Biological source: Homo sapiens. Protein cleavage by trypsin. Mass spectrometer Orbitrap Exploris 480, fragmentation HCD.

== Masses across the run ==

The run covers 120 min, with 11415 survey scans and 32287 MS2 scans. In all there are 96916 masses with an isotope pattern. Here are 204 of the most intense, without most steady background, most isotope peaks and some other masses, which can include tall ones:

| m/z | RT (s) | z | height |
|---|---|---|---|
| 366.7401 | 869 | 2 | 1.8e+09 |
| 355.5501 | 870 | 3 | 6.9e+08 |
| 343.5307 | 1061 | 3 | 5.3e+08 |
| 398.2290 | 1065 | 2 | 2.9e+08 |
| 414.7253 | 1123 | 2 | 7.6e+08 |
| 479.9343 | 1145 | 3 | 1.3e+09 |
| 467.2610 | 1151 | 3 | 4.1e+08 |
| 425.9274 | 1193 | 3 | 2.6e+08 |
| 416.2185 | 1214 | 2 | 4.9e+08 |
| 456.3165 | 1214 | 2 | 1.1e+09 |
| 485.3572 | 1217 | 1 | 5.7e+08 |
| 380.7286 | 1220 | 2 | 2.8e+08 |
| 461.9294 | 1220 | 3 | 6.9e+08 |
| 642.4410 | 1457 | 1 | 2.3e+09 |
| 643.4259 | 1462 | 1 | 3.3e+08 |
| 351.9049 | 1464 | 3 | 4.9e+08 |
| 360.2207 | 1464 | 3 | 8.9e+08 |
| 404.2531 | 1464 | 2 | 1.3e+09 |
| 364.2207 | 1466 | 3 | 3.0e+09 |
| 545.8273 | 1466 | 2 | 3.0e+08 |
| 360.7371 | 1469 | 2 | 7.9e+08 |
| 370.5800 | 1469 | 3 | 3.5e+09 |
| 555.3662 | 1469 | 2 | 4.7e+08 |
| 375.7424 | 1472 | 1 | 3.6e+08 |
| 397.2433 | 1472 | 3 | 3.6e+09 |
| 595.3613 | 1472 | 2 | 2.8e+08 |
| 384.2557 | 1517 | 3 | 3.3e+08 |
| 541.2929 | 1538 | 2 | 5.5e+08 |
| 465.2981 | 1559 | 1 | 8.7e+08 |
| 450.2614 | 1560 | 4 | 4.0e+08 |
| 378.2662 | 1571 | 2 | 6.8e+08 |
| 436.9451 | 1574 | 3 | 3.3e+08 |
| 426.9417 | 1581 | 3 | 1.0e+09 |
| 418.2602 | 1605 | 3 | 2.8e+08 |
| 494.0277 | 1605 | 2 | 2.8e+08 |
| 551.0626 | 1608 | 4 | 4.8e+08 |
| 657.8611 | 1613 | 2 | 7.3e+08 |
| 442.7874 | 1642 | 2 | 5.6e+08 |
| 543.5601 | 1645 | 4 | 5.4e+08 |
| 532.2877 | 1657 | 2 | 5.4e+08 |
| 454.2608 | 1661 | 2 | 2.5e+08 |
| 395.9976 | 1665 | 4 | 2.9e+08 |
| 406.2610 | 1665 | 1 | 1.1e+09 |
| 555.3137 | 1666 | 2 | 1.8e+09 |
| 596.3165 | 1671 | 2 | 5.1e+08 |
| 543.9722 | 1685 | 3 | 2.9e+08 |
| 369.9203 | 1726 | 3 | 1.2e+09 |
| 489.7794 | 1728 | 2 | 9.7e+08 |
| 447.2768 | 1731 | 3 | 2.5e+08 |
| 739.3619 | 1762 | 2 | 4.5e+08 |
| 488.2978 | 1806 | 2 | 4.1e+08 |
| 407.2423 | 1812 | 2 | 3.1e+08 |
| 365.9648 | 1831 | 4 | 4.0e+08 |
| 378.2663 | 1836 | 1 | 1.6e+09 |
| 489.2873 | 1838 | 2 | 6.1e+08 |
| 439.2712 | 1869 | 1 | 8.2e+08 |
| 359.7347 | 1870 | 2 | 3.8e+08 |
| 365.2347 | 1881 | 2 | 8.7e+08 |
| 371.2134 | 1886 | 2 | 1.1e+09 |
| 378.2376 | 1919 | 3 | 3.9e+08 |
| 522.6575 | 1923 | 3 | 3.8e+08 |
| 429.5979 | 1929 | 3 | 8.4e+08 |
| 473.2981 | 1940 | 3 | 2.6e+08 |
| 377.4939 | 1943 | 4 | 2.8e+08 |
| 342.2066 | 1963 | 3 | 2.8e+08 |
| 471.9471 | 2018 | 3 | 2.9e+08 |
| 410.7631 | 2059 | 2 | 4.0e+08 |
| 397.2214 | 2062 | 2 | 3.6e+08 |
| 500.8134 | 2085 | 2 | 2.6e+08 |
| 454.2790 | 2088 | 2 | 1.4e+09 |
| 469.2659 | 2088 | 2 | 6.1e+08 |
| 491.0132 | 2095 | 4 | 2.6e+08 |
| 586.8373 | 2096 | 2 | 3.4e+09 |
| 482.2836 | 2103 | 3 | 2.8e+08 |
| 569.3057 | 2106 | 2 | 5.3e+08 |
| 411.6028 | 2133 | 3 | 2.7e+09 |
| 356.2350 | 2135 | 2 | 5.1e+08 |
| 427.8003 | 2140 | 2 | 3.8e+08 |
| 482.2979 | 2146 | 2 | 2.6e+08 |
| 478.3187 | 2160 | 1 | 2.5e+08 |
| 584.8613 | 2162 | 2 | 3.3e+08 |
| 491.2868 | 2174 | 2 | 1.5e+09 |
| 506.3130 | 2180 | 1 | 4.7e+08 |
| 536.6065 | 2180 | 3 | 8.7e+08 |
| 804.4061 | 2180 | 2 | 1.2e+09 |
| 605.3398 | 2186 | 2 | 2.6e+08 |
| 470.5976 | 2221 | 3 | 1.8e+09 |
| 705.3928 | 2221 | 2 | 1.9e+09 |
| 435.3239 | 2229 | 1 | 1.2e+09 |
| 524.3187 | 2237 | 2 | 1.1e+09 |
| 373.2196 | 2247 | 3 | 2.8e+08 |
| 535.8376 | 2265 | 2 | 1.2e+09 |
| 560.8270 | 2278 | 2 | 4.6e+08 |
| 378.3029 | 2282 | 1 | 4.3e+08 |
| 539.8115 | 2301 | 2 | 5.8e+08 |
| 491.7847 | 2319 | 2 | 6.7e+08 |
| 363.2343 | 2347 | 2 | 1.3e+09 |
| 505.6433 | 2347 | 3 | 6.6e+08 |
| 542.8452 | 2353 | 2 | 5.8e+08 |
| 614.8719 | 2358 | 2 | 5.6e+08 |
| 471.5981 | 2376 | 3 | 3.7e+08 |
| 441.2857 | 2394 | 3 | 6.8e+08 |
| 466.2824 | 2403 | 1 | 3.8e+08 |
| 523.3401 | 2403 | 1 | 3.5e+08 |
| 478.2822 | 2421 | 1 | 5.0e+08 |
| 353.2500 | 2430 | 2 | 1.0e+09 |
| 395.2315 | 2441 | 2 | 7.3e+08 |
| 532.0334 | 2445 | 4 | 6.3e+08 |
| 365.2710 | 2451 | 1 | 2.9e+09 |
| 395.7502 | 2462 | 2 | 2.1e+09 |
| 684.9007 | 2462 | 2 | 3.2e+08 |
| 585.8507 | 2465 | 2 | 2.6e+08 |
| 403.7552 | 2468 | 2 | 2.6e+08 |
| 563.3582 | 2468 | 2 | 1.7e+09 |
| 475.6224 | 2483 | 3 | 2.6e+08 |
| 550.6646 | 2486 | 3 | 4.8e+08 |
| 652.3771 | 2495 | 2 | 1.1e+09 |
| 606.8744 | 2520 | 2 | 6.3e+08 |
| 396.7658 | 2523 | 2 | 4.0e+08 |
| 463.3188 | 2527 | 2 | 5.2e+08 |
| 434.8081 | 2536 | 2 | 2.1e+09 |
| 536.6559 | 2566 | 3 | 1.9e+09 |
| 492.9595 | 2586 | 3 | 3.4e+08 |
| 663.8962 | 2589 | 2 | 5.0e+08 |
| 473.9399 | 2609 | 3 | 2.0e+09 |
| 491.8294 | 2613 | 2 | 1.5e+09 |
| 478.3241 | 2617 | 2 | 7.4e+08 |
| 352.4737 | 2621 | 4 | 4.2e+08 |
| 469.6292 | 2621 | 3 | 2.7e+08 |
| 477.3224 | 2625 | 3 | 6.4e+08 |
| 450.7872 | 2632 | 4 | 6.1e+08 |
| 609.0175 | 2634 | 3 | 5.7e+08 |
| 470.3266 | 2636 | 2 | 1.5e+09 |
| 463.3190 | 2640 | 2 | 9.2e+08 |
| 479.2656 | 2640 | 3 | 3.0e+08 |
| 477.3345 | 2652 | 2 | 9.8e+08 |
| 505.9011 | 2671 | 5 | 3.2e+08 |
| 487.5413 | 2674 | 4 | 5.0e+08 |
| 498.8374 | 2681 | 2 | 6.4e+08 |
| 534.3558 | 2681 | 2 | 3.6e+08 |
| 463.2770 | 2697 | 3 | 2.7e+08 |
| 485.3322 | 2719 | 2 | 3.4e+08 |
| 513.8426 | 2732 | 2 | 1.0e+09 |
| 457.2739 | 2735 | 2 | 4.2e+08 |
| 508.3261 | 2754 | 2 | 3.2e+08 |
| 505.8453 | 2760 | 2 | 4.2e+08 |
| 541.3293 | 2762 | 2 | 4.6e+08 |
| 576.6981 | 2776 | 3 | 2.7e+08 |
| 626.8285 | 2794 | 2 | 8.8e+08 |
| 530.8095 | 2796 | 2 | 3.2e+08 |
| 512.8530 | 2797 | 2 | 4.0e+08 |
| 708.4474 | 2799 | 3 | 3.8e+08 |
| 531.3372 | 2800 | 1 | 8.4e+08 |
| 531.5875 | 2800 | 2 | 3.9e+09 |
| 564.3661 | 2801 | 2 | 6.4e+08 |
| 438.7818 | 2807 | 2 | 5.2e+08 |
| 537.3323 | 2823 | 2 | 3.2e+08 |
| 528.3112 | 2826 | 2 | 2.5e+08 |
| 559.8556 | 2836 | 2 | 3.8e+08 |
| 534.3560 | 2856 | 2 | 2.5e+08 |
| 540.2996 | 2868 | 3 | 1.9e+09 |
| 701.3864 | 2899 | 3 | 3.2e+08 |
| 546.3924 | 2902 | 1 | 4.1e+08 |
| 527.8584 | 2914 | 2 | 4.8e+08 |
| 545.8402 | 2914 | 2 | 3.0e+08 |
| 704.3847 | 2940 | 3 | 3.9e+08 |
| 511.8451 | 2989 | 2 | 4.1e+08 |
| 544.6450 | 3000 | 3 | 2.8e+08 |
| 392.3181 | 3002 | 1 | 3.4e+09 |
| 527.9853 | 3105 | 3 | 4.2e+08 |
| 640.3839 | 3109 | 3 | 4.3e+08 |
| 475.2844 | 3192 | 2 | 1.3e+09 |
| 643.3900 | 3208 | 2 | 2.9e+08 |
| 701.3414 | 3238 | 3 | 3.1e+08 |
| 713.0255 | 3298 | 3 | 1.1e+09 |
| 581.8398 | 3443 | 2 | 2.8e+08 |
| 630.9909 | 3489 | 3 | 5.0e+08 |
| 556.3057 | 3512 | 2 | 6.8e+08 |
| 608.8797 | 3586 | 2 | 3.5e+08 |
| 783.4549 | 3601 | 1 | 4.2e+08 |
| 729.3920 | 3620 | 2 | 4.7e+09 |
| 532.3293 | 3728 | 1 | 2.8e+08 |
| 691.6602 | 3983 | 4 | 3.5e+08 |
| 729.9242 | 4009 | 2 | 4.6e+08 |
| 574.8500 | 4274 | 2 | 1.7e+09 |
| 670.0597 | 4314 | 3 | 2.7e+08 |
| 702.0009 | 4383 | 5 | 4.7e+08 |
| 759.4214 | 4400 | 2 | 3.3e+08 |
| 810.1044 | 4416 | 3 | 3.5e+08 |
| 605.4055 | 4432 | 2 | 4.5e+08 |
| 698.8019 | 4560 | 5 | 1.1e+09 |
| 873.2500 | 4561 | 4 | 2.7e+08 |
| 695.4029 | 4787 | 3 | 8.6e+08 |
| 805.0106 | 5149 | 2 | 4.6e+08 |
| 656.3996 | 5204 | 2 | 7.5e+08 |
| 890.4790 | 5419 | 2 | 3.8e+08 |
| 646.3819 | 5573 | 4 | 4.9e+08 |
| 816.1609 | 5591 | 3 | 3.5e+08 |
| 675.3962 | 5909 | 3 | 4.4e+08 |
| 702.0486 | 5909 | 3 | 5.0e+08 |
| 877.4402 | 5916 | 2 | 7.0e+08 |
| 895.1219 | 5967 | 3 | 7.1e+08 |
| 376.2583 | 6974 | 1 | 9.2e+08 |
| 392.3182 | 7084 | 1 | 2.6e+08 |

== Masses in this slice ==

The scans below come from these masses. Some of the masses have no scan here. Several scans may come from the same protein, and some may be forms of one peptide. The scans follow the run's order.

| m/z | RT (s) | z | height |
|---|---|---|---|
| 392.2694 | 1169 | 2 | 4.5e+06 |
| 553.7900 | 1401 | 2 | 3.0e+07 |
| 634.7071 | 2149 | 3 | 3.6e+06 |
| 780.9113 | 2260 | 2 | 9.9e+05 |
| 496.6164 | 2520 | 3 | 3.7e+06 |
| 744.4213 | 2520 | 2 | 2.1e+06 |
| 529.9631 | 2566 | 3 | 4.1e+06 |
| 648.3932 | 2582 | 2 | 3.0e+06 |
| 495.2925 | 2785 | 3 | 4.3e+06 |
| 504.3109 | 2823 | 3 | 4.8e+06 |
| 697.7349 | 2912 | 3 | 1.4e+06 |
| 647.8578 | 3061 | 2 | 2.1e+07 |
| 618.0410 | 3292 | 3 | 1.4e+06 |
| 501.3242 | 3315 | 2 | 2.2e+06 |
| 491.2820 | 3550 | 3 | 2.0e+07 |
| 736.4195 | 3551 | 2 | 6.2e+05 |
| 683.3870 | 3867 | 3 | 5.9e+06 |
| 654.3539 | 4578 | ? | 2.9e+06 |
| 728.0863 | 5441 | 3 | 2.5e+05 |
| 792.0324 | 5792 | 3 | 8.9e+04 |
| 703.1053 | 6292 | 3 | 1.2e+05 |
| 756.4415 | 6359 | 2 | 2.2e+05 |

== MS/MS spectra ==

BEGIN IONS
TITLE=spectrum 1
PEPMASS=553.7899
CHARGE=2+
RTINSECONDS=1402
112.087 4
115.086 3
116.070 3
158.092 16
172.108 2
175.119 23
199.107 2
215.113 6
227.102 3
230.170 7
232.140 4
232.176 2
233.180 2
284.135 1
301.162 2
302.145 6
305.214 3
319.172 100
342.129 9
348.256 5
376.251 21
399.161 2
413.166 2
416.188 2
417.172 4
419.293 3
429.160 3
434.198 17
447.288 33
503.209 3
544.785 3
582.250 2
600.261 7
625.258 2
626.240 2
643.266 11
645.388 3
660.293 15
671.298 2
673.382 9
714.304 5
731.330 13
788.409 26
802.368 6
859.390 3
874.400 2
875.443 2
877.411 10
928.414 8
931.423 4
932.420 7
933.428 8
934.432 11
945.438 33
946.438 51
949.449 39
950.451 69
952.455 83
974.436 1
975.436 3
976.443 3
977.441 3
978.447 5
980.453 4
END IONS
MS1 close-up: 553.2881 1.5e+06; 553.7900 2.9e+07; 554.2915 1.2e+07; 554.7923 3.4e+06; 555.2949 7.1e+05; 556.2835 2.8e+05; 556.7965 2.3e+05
Ranked matches:
- (tmtpro)-AAPEDSGR	99%
Peak identities: R-NH3 immonium 112.087 | y1-NH3 158.092 | y1 175.119 | int PE-CO 199.107 | y2-NH3 215.113 | int PE 227.102 | y2 232.140 | y3-H2O 301.162 | y3-NH3 302.145 | intact tag 305.214 | y3 319.172 | int PED 342.129 | a1 348.256 | b1 376.251 | int APED 413.166 | y4-H2O 416.188 | y4-NH3 417.172 | a2 419.293 | int PEDS 429.160 | y4 434.198 | b2 447.288 | p-H2O++ 544.785 | y6-NH3 643.266 | a4 645.388 | y6 660.293 | b4 673.382 | y7-NH3 714.304 | y7 731.330 | b5 788.409 | b6 875.443

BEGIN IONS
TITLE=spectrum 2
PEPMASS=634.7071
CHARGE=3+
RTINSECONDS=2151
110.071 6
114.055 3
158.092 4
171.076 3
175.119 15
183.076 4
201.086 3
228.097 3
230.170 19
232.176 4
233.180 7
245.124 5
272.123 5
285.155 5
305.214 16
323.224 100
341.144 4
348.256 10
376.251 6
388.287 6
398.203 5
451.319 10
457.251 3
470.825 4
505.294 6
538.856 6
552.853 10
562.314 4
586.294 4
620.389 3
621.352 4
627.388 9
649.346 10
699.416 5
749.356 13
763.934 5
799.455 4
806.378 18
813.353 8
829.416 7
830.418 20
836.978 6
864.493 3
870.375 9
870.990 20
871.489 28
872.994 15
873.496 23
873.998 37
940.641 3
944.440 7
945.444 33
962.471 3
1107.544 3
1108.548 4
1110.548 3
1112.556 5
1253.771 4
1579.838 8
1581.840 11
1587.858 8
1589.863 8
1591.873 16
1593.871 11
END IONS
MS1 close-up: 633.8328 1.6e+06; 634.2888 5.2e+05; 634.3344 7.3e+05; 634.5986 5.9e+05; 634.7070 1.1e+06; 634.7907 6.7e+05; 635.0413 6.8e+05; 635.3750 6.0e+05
Ranked matches:
- (tmtpro)-AEGSPSEGK(tmtpro)K(tmtpro)	90%
Peak identities: intact tag 305.214 | a1 348.256 | b1 376.251 | y1 451.319 | y3++ 470.825 | b2 505.294 | b3 562.314 | a4 621.352 | y6++ 627.388 | b4 649.346 | y8++ 699.416 | y9++ 763.934 | y3 940.641 | b7 962.471 | y6 1253.771

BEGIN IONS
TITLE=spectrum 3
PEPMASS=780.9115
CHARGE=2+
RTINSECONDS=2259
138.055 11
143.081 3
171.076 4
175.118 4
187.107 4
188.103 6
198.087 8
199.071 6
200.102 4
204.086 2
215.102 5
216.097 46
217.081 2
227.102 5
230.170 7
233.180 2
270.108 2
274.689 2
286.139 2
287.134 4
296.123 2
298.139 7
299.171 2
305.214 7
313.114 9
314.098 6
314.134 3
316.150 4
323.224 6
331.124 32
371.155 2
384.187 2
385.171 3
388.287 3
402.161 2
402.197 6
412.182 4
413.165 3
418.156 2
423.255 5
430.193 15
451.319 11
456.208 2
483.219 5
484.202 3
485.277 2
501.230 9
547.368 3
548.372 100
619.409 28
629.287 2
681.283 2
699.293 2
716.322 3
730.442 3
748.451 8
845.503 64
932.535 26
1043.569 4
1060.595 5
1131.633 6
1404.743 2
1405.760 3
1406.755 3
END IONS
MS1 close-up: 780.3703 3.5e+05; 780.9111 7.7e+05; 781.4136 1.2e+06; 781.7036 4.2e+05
Ranked matches:
- NTDVAQSPEAPK(tmtpro)	99%
Peak identities: int DV-CO 187.107 | a2 188.103 | b2-H2O 198.087 | b2-NH3 199.071 | int AQ 200.102 | int DV 215.102 | b2 216.097 | int TD 217.081 | int PE 227.102 | int DVA 286.139 | int AQS 287.134 | int SPE-H2O 296.123 | int PEA 298.139 | int VAQ 299.171 | intact tag 305.214 | b3-H2O 313.114 | b3-NH3 314.098 | int SPE 314.134 | int TDV 316.150 | b3 331.124 | int AQSP 384.187 | int SPEA 385.171 | a4 402.197 | b4-H2O 412.182 | b4-NH3 413.165 | b4 430.193 | y1 451.319 | b5-H2O 483.219 | b5-NH3 484.202 | b5 501.230 | y2 548.372 | y3 619.409 | b6 629.287 | b7-NH3 699.293 | b7 716.322 | y4-H2O 730.442 | y4 748.451 | y5 845.503 | y6 932.535 | y7-NH3 1043.569 | y7 1060.595 | y8 1131.633

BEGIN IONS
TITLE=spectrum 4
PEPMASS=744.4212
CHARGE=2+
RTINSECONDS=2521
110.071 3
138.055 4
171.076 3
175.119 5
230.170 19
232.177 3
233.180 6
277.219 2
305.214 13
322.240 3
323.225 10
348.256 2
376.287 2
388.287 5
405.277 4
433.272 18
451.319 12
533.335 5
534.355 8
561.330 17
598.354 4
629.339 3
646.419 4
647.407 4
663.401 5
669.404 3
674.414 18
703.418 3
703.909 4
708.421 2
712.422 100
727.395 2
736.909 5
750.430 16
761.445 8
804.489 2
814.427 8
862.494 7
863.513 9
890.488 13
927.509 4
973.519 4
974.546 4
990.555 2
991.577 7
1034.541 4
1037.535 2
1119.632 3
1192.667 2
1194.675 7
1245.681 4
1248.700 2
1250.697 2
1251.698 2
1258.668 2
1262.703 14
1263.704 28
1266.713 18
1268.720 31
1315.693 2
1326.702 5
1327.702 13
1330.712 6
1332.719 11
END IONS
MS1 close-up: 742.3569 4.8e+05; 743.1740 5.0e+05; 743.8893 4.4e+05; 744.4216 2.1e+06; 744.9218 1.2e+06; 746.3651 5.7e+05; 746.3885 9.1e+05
Ranked matches:
- (tmtpro)-QQLSEM(ox)K(tmtpro)	99%
Peak identities: intact tag 305.214 | a1 405.277 | b1 433.272 | y1 451.319 | a2 533.335 | y2-CH4SO 534.355 | b2 561.330 | y2 598.354 | a3 646.419 | y3-CH4SO 663.401 | b3 674.414 | p-CH4SO++ 712.422 | y3 727.395 | y4-CH4SO 750.430 | b4 761.445 | y4 814.427 | a5 862.494 | y5-CH4SO 863.513 | b5 890.488 | y5 927.509 | b6-CH4SO 973.519 | y6-CH4SO 991.577

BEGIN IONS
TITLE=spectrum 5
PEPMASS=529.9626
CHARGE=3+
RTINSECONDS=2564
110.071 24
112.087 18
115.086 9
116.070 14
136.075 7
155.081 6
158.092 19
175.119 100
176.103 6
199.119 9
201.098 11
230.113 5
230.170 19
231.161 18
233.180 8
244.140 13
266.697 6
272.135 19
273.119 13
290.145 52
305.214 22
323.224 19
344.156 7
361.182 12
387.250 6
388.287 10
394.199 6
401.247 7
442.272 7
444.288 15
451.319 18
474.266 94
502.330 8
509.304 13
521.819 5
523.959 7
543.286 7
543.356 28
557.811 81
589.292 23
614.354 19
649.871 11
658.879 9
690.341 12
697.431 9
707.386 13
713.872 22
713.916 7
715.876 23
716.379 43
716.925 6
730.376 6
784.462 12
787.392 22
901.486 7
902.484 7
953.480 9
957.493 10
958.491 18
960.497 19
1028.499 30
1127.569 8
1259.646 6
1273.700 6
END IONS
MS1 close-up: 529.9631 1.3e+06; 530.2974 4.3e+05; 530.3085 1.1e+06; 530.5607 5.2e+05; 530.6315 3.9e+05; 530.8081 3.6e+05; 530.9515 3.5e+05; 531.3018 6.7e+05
Ranked matches:
- (tmtpro)-RVPGSPTN(deam)LAN(deam)R	99%
Peak identities: R-NH3 immonium 112.087 | int PG 155.081 | y1-NH3 158.092 | y1 175.119 | b1++ 231.161 | y2-H2O 272.135 | y2-NH3 273.119 | y2 290.145 | intact tag 305.214 | y3-NH3 344.156 | y3 361.182 | y7++ 394.199 | b5++ 401.247 | y4 474.266 | p-H2O+++ 523.959 | b2-NH3 543.356 | b8++ 557.811 | y5 589.292 | b9++ 614.354 | b10++ 649.871 | y6 690.341 | b4-NH3 697.431 | b11++ 707.386 | b5-NH3 784.462 | y7 787.392 | y10 1028.499 | y11 1127.569

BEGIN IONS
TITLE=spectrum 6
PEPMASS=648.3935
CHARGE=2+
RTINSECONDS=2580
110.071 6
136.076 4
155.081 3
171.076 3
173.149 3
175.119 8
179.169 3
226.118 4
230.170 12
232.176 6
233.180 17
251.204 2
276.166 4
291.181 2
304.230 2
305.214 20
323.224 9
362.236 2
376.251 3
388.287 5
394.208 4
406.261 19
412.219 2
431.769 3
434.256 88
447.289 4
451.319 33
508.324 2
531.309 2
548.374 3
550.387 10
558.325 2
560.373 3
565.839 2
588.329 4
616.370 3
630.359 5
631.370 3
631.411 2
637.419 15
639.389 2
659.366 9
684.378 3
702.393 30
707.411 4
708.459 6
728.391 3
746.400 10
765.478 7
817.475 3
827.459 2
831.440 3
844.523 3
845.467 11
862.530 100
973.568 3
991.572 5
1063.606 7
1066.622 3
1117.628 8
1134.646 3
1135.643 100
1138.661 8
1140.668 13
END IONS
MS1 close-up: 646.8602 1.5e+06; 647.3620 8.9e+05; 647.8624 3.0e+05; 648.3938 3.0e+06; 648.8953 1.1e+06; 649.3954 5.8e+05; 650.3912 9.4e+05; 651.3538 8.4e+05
Ranked matches:
- (tmtpro)-Q(deam)PGASVK(tmtpro)	99%
Peak identities: int PG 155.081 | int PGA 226.118 | intact tag 305.214 | a1 406.261 | int PGASV 412.219 | y6++ 431.769 | b1 434.256 | y1 451.319 | b2 531.309 | y2 550.387 | b3 588.329 | a4 631.370 | y3 637.419 | p-H2O++ 639.389 | b4 659.366 | y4 708.459 | b5-H2O 728.391 | b5 746.400 | y5 765.478 | a6 817.475 | b6-H2O 827.459 | y6-H2O 844.523 | b6 845.467 | y6 862.530

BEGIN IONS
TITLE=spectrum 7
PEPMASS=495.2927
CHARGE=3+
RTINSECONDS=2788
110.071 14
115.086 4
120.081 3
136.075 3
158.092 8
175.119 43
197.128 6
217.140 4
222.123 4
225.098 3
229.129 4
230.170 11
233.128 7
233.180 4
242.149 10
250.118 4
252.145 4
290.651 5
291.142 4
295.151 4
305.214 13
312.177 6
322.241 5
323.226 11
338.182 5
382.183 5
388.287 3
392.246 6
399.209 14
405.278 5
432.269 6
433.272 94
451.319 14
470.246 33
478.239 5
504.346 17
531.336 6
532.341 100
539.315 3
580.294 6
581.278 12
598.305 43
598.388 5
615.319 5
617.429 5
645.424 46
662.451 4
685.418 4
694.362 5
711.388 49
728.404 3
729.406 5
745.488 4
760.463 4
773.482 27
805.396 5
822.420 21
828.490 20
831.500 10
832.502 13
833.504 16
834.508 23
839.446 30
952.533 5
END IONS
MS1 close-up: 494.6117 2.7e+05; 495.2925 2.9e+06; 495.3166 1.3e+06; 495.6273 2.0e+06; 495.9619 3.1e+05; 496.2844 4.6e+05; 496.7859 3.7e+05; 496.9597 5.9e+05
Ranked matches:
- (tmtpro)-QVLQLQASHR	99%
Peak identities: H immonium 110.071 | y1-NH3 158.092 | y1 175.119 | int SH 225.098 | int LQ 242.149 | y5-H2O++ 290.651 | y5-NH3++ 291.142 | y2-NH3 295.151 | intact tag 305.214 | y2 312.177 | y3-NH3 382.183 | y3 399.209 | a1 405.278 | b1 433.272 | y4 470.246 | a2 504.346 | b2 532.341 | y5-H2O 580.294 | y5-NH3 581.278 | y5 598.305 | a3 617.429 | b3 645.424 | y6-NH3 694.362 | y6 711.388 | a4 745.488 | b4 773.482 | y7-NH3 822.420 | y7 839.446 | y8 952.533

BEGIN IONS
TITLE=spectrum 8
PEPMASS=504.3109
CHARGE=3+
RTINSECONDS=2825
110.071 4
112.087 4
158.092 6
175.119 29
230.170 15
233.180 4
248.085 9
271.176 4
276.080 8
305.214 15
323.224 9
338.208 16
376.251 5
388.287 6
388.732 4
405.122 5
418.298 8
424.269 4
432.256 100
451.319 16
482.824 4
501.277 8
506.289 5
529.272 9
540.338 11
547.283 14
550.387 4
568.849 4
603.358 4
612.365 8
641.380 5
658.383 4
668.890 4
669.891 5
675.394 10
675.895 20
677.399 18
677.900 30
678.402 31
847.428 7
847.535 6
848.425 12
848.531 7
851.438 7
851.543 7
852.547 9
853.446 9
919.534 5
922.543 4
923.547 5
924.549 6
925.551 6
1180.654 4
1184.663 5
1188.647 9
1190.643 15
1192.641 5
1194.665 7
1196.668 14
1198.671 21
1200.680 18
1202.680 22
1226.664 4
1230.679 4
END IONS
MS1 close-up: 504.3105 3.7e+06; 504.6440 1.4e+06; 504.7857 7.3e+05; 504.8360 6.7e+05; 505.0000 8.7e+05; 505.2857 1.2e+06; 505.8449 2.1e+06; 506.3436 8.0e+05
Ranked matches:
- (tmtpro)-LNK(tmtpro)DGSLR	99%
Peak identities: R-NH3 immonium 112.087 | y1-NH3 158.092 | y1 175.119 | y2-NH3 271.176 | intact tag 305.214 | b1 418.298 | y4 432.256 | b3++ 482.824 | y5-H2O 529.272 | b4++ 540.338 | y5 547.283 | b5++ 568.849 | b6-H2O++ 603.358 | b6++ 612.365

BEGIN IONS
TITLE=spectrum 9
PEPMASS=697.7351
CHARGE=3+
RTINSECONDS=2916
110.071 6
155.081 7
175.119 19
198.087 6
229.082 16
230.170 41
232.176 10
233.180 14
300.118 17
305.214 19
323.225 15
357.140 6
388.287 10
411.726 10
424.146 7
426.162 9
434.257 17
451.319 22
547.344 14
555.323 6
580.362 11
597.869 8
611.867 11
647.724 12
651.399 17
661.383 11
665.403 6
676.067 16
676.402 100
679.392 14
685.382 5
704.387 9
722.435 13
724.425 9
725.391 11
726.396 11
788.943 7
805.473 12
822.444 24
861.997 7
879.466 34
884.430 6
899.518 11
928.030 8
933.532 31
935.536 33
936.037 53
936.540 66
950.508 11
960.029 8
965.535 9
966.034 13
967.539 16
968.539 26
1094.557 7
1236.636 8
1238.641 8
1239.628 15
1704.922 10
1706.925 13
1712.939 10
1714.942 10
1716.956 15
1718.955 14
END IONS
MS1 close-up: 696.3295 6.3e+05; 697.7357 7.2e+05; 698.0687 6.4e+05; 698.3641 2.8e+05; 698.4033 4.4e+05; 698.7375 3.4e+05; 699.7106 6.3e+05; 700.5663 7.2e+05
Ranked matches:
- (tmtpro)-ELNK(tmtpro)EM(ox)AAEK(tmtpro)	90%
Peak identities: intact tag 305.214 | b1 434.257 | y1 451.319 | b2 547.344 | y2 580.362 | b5++ 611.867 | y3 651.399 | b3 661.383 | p-CH4SO+++ 676.402 | b6++ 685.382 | y4 722.435 | y5-CH4SO 805.473

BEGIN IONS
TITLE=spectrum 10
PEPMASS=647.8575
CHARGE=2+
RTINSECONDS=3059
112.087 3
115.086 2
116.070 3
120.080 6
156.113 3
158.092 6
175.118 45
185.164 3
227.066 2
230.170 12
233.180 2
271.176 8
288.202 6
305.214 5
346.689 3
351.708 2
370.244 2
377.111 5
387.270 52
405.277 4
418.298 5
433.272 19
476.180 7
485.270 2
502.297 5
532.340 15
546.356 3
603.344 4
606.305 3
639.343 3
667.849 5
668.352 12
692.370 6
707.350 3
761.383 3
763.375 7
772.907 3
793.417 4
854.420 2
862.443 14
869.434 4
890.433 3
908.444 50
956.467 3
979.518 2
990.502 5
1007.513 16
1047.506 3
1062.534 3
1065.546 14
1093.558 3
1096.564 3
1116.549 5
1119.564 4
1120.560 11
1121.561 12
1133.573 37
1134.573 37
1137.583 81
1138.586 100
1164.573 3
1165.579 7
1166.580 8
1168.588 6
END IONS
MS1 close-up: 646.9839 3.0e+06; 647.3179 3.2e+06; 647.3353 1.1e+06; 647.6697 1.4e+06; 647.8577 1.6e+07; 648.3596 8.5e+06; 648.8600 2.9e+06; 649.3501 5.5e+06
Ranked matches:
- (tmtpro)-QVC(cam)TDVIR	99%
Peak identities: R-NH3 immonium 112.087 | y1-NH3 158.092 | y1 175.118 | y2-NH3 271.176 | y2 288.202 | intact tag 305.214 | y3-NH3 370.244 | int C(cam)TD 377.111 | y3 387.270 | a1 405.277 | b1 433.272 | int VC(cam)TD 476.180 | y4-NH3 485.270 | y4 502.297 | b2 532.340 | y5 603.344 | p-NH3++ 639.343 | b3 692.370 | y6 763.375 | b4 793.417 | y7 862.443 | b5-H2O 890.433 | b5 908.444 | a6 979.518 | b6 1007.513

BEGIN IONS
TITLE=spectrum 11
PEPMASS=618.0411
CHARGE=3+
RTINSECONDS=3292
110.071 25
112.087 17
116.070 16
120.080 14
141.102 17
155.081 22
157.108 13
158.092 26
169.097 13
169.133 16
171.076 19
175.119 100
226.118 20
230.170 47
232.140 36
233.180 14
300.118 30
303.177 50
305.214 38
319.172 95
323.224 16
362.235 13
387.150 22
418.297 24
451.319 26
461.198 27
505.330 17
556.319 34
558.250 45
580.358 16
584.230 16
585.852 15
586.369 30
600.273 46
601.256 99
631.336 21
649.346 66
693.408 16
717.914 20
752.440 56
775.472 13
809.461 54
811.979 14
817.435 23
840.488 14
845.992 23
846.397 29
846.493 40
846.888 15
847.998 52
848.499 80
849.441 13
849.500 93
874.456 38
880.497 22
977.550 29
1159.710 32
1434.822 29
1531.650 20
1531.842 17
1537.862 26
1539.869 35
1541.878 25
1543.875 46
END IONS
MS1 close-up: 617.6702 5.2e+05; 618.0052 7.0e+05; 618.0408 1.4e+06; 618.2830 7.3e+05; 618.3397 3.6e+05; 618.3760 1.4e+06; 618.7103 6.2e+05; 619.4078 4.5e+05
Ranked matches:
- (tmtpro)-ISSTPAK(tmtpro)LE(me)QR	85%
Peak identities: R-NH3 immonium 112.087 | y1-H2O 157.108 | y1-NH3 158.092 | y1 175.119 | y2 303.177 | intact tag 305.214 | b1 418.297 | b2 505.330 | y7++ 580.358 | b4 693.408 | y10++ 717.914 | b9++ 775.472 | y7 1159.710 | y10 1434.822

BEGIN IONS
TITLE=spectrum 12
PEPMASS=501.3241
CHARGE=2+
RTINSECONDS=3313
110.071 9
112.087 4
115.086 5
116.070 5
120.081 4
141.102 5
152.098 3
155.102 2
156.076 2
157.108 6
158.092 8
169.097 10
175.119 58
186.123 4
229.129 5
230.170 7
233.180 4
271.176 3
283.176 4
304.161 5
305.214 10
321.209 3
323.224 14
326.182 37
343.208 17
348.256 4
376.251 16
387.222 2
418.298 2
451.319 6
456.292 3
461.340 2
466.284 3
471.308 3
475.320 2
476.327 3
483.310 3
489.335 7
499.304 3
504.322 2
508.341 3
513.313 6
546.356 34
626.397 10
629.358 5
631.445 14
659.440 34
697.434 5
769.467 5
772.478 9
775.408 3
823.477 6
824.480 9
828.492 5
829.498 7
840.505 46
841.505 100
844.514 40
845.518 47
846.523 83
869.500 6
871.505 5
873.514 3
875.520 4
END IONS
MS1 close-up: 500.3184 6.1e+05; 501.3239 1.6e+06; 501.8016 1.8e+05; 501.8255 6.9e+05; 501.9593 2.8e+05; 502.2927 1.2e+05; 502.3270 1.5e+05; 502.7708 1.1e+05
Ranked matches:
- (tmtpro)-ALGIPAR	95%
Peak identities: R-NH3 immonium 112.087 | y1-H2O 157.108 | y1-NH3 158.092 | y1 175.119 | y2-NH3 229.129 | intact tag 305.214 | y3-NH3 326.182 | y3 343.208 | a1 348.256 | b1 376.251 | y4 456.292 | a2 461.340 | b2 489.335 | y5 513.313 | b3 546.356 | y6 626.397 | a4 631.445 | b4 659.440

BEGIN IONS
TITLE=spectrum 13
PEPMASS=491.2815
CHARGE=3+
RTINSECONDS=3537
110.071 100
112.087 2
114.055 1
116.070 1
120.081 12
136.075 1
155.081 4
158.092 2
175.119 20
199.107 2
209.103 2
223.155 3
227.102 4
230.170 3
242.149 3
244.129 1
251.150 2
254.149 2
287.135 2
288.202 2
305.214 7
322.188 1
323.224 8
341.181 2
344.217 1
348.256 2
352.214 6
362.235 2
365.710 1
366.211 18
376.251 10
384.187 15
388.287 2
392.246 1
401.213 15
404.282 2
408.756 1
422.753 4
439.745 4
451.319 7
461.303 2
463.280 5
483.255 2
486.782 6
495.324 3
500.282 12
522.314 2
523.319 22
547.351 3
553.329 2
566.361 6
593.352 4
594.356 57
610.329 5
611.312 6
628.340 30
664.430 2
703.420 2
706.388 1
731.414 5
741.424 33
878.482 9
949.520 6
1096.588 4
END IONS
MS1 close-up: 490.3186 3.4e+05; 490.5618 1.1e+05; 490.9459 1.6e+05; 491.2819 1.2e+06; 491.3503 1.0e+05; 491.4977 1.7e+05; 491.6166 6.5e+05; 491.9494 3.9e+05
Ranked matches:
- (tmtpro)-AFAHLQVPER	99%
Peak identities: H immonium 110.071 | R-NH3 immonium 112.087 | F immonium 120.081 | y1-NH3 158.092 | y1 175.119 | int PE-CO 199.107 | int AH 209.103 | int HL-CO 223.155 | int PE 227.102 | int LQ 242.149 | int HL 251.150 | y2-NH3 287.135 | intact tag 305.214 | int AHL 322.188 | a1 348.256 | b4++ 366.211 | b1 376.251 | y3-NH3 384.187 | y3 401.213 | b5++ 422.753 | y7++ 439.745 | y4-NH3 483.255 | b6++ 486.782 | a2 495.324 | y4 500.282 | b2 523.319 | a3 566.361 | b3 594.356 | y5-H2O 610.329 | y5-NH3 611.312 | y5 628.340 | a4 703.420 | b4 731.414 | y6 741.424 | y7 878.482 | y8 949.520 | y9 1096.588

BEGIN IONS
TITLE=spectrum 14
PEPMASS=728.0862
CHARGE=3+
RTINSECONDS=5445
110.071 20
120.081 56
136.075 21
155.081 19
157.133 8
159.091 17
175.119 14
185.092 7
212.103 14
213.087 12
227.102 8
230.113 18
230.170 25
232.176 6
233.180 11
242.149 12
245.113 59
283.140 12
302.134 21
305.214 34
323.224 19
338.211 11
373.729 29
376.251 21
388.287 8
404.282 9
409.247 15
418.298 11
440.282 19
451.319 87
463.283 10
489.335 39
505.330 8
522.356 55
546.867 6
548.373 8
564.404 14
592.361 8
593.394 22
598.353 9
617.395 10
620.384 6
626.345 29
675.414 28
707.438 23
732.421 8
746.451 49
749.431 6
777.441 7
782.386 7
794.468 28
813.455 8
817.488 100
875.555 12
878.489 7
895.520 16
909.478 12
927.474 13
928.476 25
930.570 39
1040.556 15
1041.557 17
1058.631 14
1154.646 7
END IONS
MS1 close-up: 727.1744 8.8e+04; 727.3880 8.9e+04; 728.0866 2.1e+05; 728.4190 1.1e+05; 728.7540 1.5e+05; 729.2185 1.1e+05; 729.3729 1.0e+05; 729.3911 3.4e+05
Ranked matches:
- (tmtpro)-AIWAALQTQTSNAAK(tmtpro)	99%
Peak identities: W immonium 159.091 | int QT-H2O 212.103 | int QT 230.113 | int LQ 242.149 | intact tag 305.214 | b1 376.251 | y1 451.319 | b2 489.335 | y2-NH3 505.330 | y2 522.356 | y3 593.394 | b3 675.414 | y4 707.438 | b4 746.451 | y5-NH3 777.441 | y5 794.468 | b5 817.488 | y6-NH3 878.489 | y6 895.520 | b6 930.570 | b7 1058.631

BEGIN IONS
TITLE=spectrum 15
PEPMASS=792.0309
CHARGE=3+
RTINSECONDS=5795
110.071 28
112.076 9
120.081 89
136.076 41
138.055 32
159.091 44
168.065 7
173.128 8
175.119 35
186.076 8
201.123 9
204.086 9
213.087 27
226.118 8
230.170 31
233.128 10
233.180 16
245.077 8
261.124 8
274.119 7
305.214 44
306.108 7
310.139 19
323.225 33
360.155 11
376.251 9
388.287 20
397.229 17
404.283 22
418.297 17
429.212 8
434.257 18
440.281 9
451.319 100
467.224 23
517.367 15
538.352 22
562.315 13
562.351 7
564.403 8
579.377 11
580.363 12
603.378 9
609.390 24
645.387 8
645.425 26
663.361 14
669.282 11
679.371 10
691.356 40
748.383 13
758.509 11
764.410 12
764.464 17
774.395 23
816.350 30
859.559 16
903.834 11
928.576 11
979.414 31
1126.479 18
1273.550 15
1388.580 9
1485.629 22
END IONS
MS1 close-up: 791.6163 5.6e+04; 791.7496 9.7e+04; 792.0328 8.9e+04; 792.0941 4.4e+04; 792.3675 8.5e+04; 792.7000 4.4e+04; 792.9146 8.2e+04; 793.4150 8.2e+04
Ranked matches:
- (tmtpro)-EQETPPDFFYFSDYER	99%
Peak identities: F immonium 120.081 | Y immonium 136.076 | y1 175.119 | intact tag 305.214 | int PPD 310.139 | int PDF 360.155 | b1 434.257 | y3 467.224 | b2 562.315 | a3 663.361 | y5 669.282 | b3 691.356 | b4-H2O 774.395 | y6 816.350 | y7 979.414 | y8 1126.479 | y9 1273.550 | y10 1388.580 | y11 1485.629

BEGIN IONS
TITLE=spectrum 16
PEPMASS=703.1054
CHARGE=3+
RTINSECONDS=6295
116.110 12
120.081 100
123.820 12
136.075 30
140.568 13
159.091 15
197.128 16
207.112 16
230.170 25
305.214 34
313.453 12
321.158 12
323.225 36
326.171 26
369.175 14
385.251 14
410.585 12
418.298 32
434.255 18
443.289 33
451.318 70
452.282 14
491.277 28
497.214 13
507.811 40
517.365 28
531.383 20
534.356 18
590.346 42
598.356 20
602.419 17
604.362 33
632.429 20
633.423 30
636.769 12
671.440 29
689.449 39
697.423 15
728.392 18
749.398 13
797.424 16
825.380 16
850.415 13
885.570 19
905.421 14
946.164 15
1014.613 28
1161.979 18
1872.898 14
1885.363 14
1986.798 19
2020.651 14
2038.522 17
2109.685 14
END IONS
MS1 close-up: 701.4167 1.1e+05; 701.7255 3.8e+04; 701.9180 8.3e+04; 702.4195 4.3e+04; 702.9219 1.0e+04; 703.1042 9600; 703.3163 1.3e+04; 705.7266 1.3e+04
Ranked matches:
- (tmtpro)-ILASPVELALVVM(ox)K(tmtpro)	99%
Peak identities: intact tag 305.214 | int PVE 326.171 | b1 418.298 | y1 451.318 | b2 531.383 | y2-CH4SO 534.356 | y2 598.356 | b3 602.419 | y3-CH4SO 633.423 | b4-H2O 671.440 | b4 689.449 | y3 697.423 | b6 885.570 | b7 1014.613

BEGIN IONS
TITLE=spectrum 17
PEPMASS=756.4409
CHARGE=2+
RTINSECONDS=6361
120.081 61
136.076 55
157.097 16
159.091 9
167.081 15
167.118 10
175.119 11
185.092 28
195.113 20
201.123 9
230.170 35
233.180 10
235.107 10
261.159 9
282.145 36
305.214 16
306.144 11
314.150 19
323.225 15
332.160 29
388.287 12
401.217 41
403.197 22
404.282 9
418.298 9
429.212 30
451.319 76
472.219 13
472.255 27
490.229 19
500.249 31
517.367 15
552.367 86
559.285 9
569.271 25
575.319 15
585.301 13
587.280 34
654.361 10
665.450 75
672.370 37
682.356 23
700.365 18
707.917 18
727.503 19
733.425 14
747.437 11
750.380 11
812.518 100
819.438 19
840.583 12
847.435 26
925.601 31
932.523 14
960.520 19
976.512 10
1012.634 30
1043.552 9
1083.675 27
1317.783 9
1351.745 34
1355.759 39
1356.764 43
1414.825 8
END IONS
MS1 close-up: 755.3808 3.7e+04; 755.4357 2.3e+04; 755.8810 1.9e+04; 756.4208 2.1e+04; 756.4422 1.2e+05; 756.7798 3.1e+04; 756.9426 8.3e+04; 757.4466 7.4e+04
Ranked matches: not identified

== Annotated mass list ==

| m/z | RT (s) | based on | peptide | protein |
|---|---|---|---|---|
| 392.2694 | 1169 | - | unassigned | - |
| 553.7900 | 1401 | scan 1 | (tmtpro)-AAPEDSGR | HSPG2 |
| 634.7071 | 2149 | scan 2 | (tmtpro)-AEGSPSEGK(tmtpro)K(tmtpro) | RRBP1 |
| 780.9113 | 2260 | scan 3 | NTDVAQSPEAPK(tmtpro) | RRBP1 |
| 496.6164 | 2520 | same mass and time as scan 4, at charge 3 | (tmtpro)-QQLSEM(ox)K(tmtpro) | RRBP1 |
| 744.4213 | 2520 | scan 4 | (tmtpro)-QQLSEM(ox)K(tmtpro) | RRBP1 |
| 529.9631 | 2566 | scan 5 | (tmtpro)-RVPGSPTN(deam)LAN(deam)R | HSPG2 |
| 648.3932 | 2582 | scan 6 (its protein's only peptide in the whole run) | (tmtpro)-Q(deam)PGASVK(tmtpro) | IGHV7-81 (rests on one peptide) |
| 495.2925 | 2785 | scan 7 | (tmtpro)-QVLQLQASHR | RRBP1 |
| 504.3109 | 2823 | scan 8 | (tmtpro)-LNK(tmtpro)DGSLR | HSPG2 |
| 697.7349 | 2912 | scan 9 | (tmtpro)-ELNK(tmtpro)EM(ox)AAEK(tmtpro) | RRBP1 |
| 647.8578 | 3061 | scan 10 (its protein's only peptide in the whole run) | (tmtpro)-QVC(cam)TDVIR | COL21A1 (rests on one peptide) |
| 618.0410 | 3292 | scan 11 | (tmtpro)-ISSTPAK(tmtpro)LE(me)QR | HSPG2 |
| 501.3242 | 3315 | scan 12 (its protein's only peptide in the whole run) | (tmtpro)-ALGIPAR | TGM4 (rests on one peptide) |
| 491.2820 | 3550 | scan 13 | (tmtpro)-AFAHLQVPER | HSPG2 |
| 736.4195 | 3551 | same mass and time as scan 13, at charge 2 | (tmtpro)-AFAHLQVPER | HSPG2 |
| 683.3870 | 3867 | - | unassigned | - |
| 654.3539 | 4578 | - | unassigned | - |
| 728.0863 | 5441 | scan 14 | (tmtpro)-AIWAALQTQTSNAAK(tmtpro) | UGGT1 |
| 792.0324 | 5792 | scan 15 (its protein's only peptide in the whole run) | (tmtpro)-EQETPPDFFYFSDYER | FAM20C (rests on one peptide) |
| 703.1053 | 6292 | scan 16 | (tmtpro)-ILASPVELALVVM(ox)K(tmtpro) | UGGT1 |
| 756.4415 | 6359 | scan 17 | unassigned | - |

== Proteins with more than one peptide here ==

- Scans 1, 5, 8, 11 and 13: 5 peptides of Basement membrane-specific heparan sulfate proteoglycan core protein (HSPG2, P98160). These scans cover residues 3149-3159, 3355-3362, 3652-3661, 3708-3719 and 4021-4028 of its 4391 residues.
- Scans 2, 3, 4, 7 and 9: 5 peptides of Ribosome-binding protein 1 (RRBP1, Q9P2E9). These scans cover residues 570-579, 609-620, 725-734, 865-874 and 1256-1262 of its 1410 residues.
- Scans 14 and 16: 2 peptides of UDP-glucose:glycoprotein glucosyltransferase 1 (UGGT1, Q9NYU2). These scans cover residues 334-347 and 813-827 of its 1555 residues.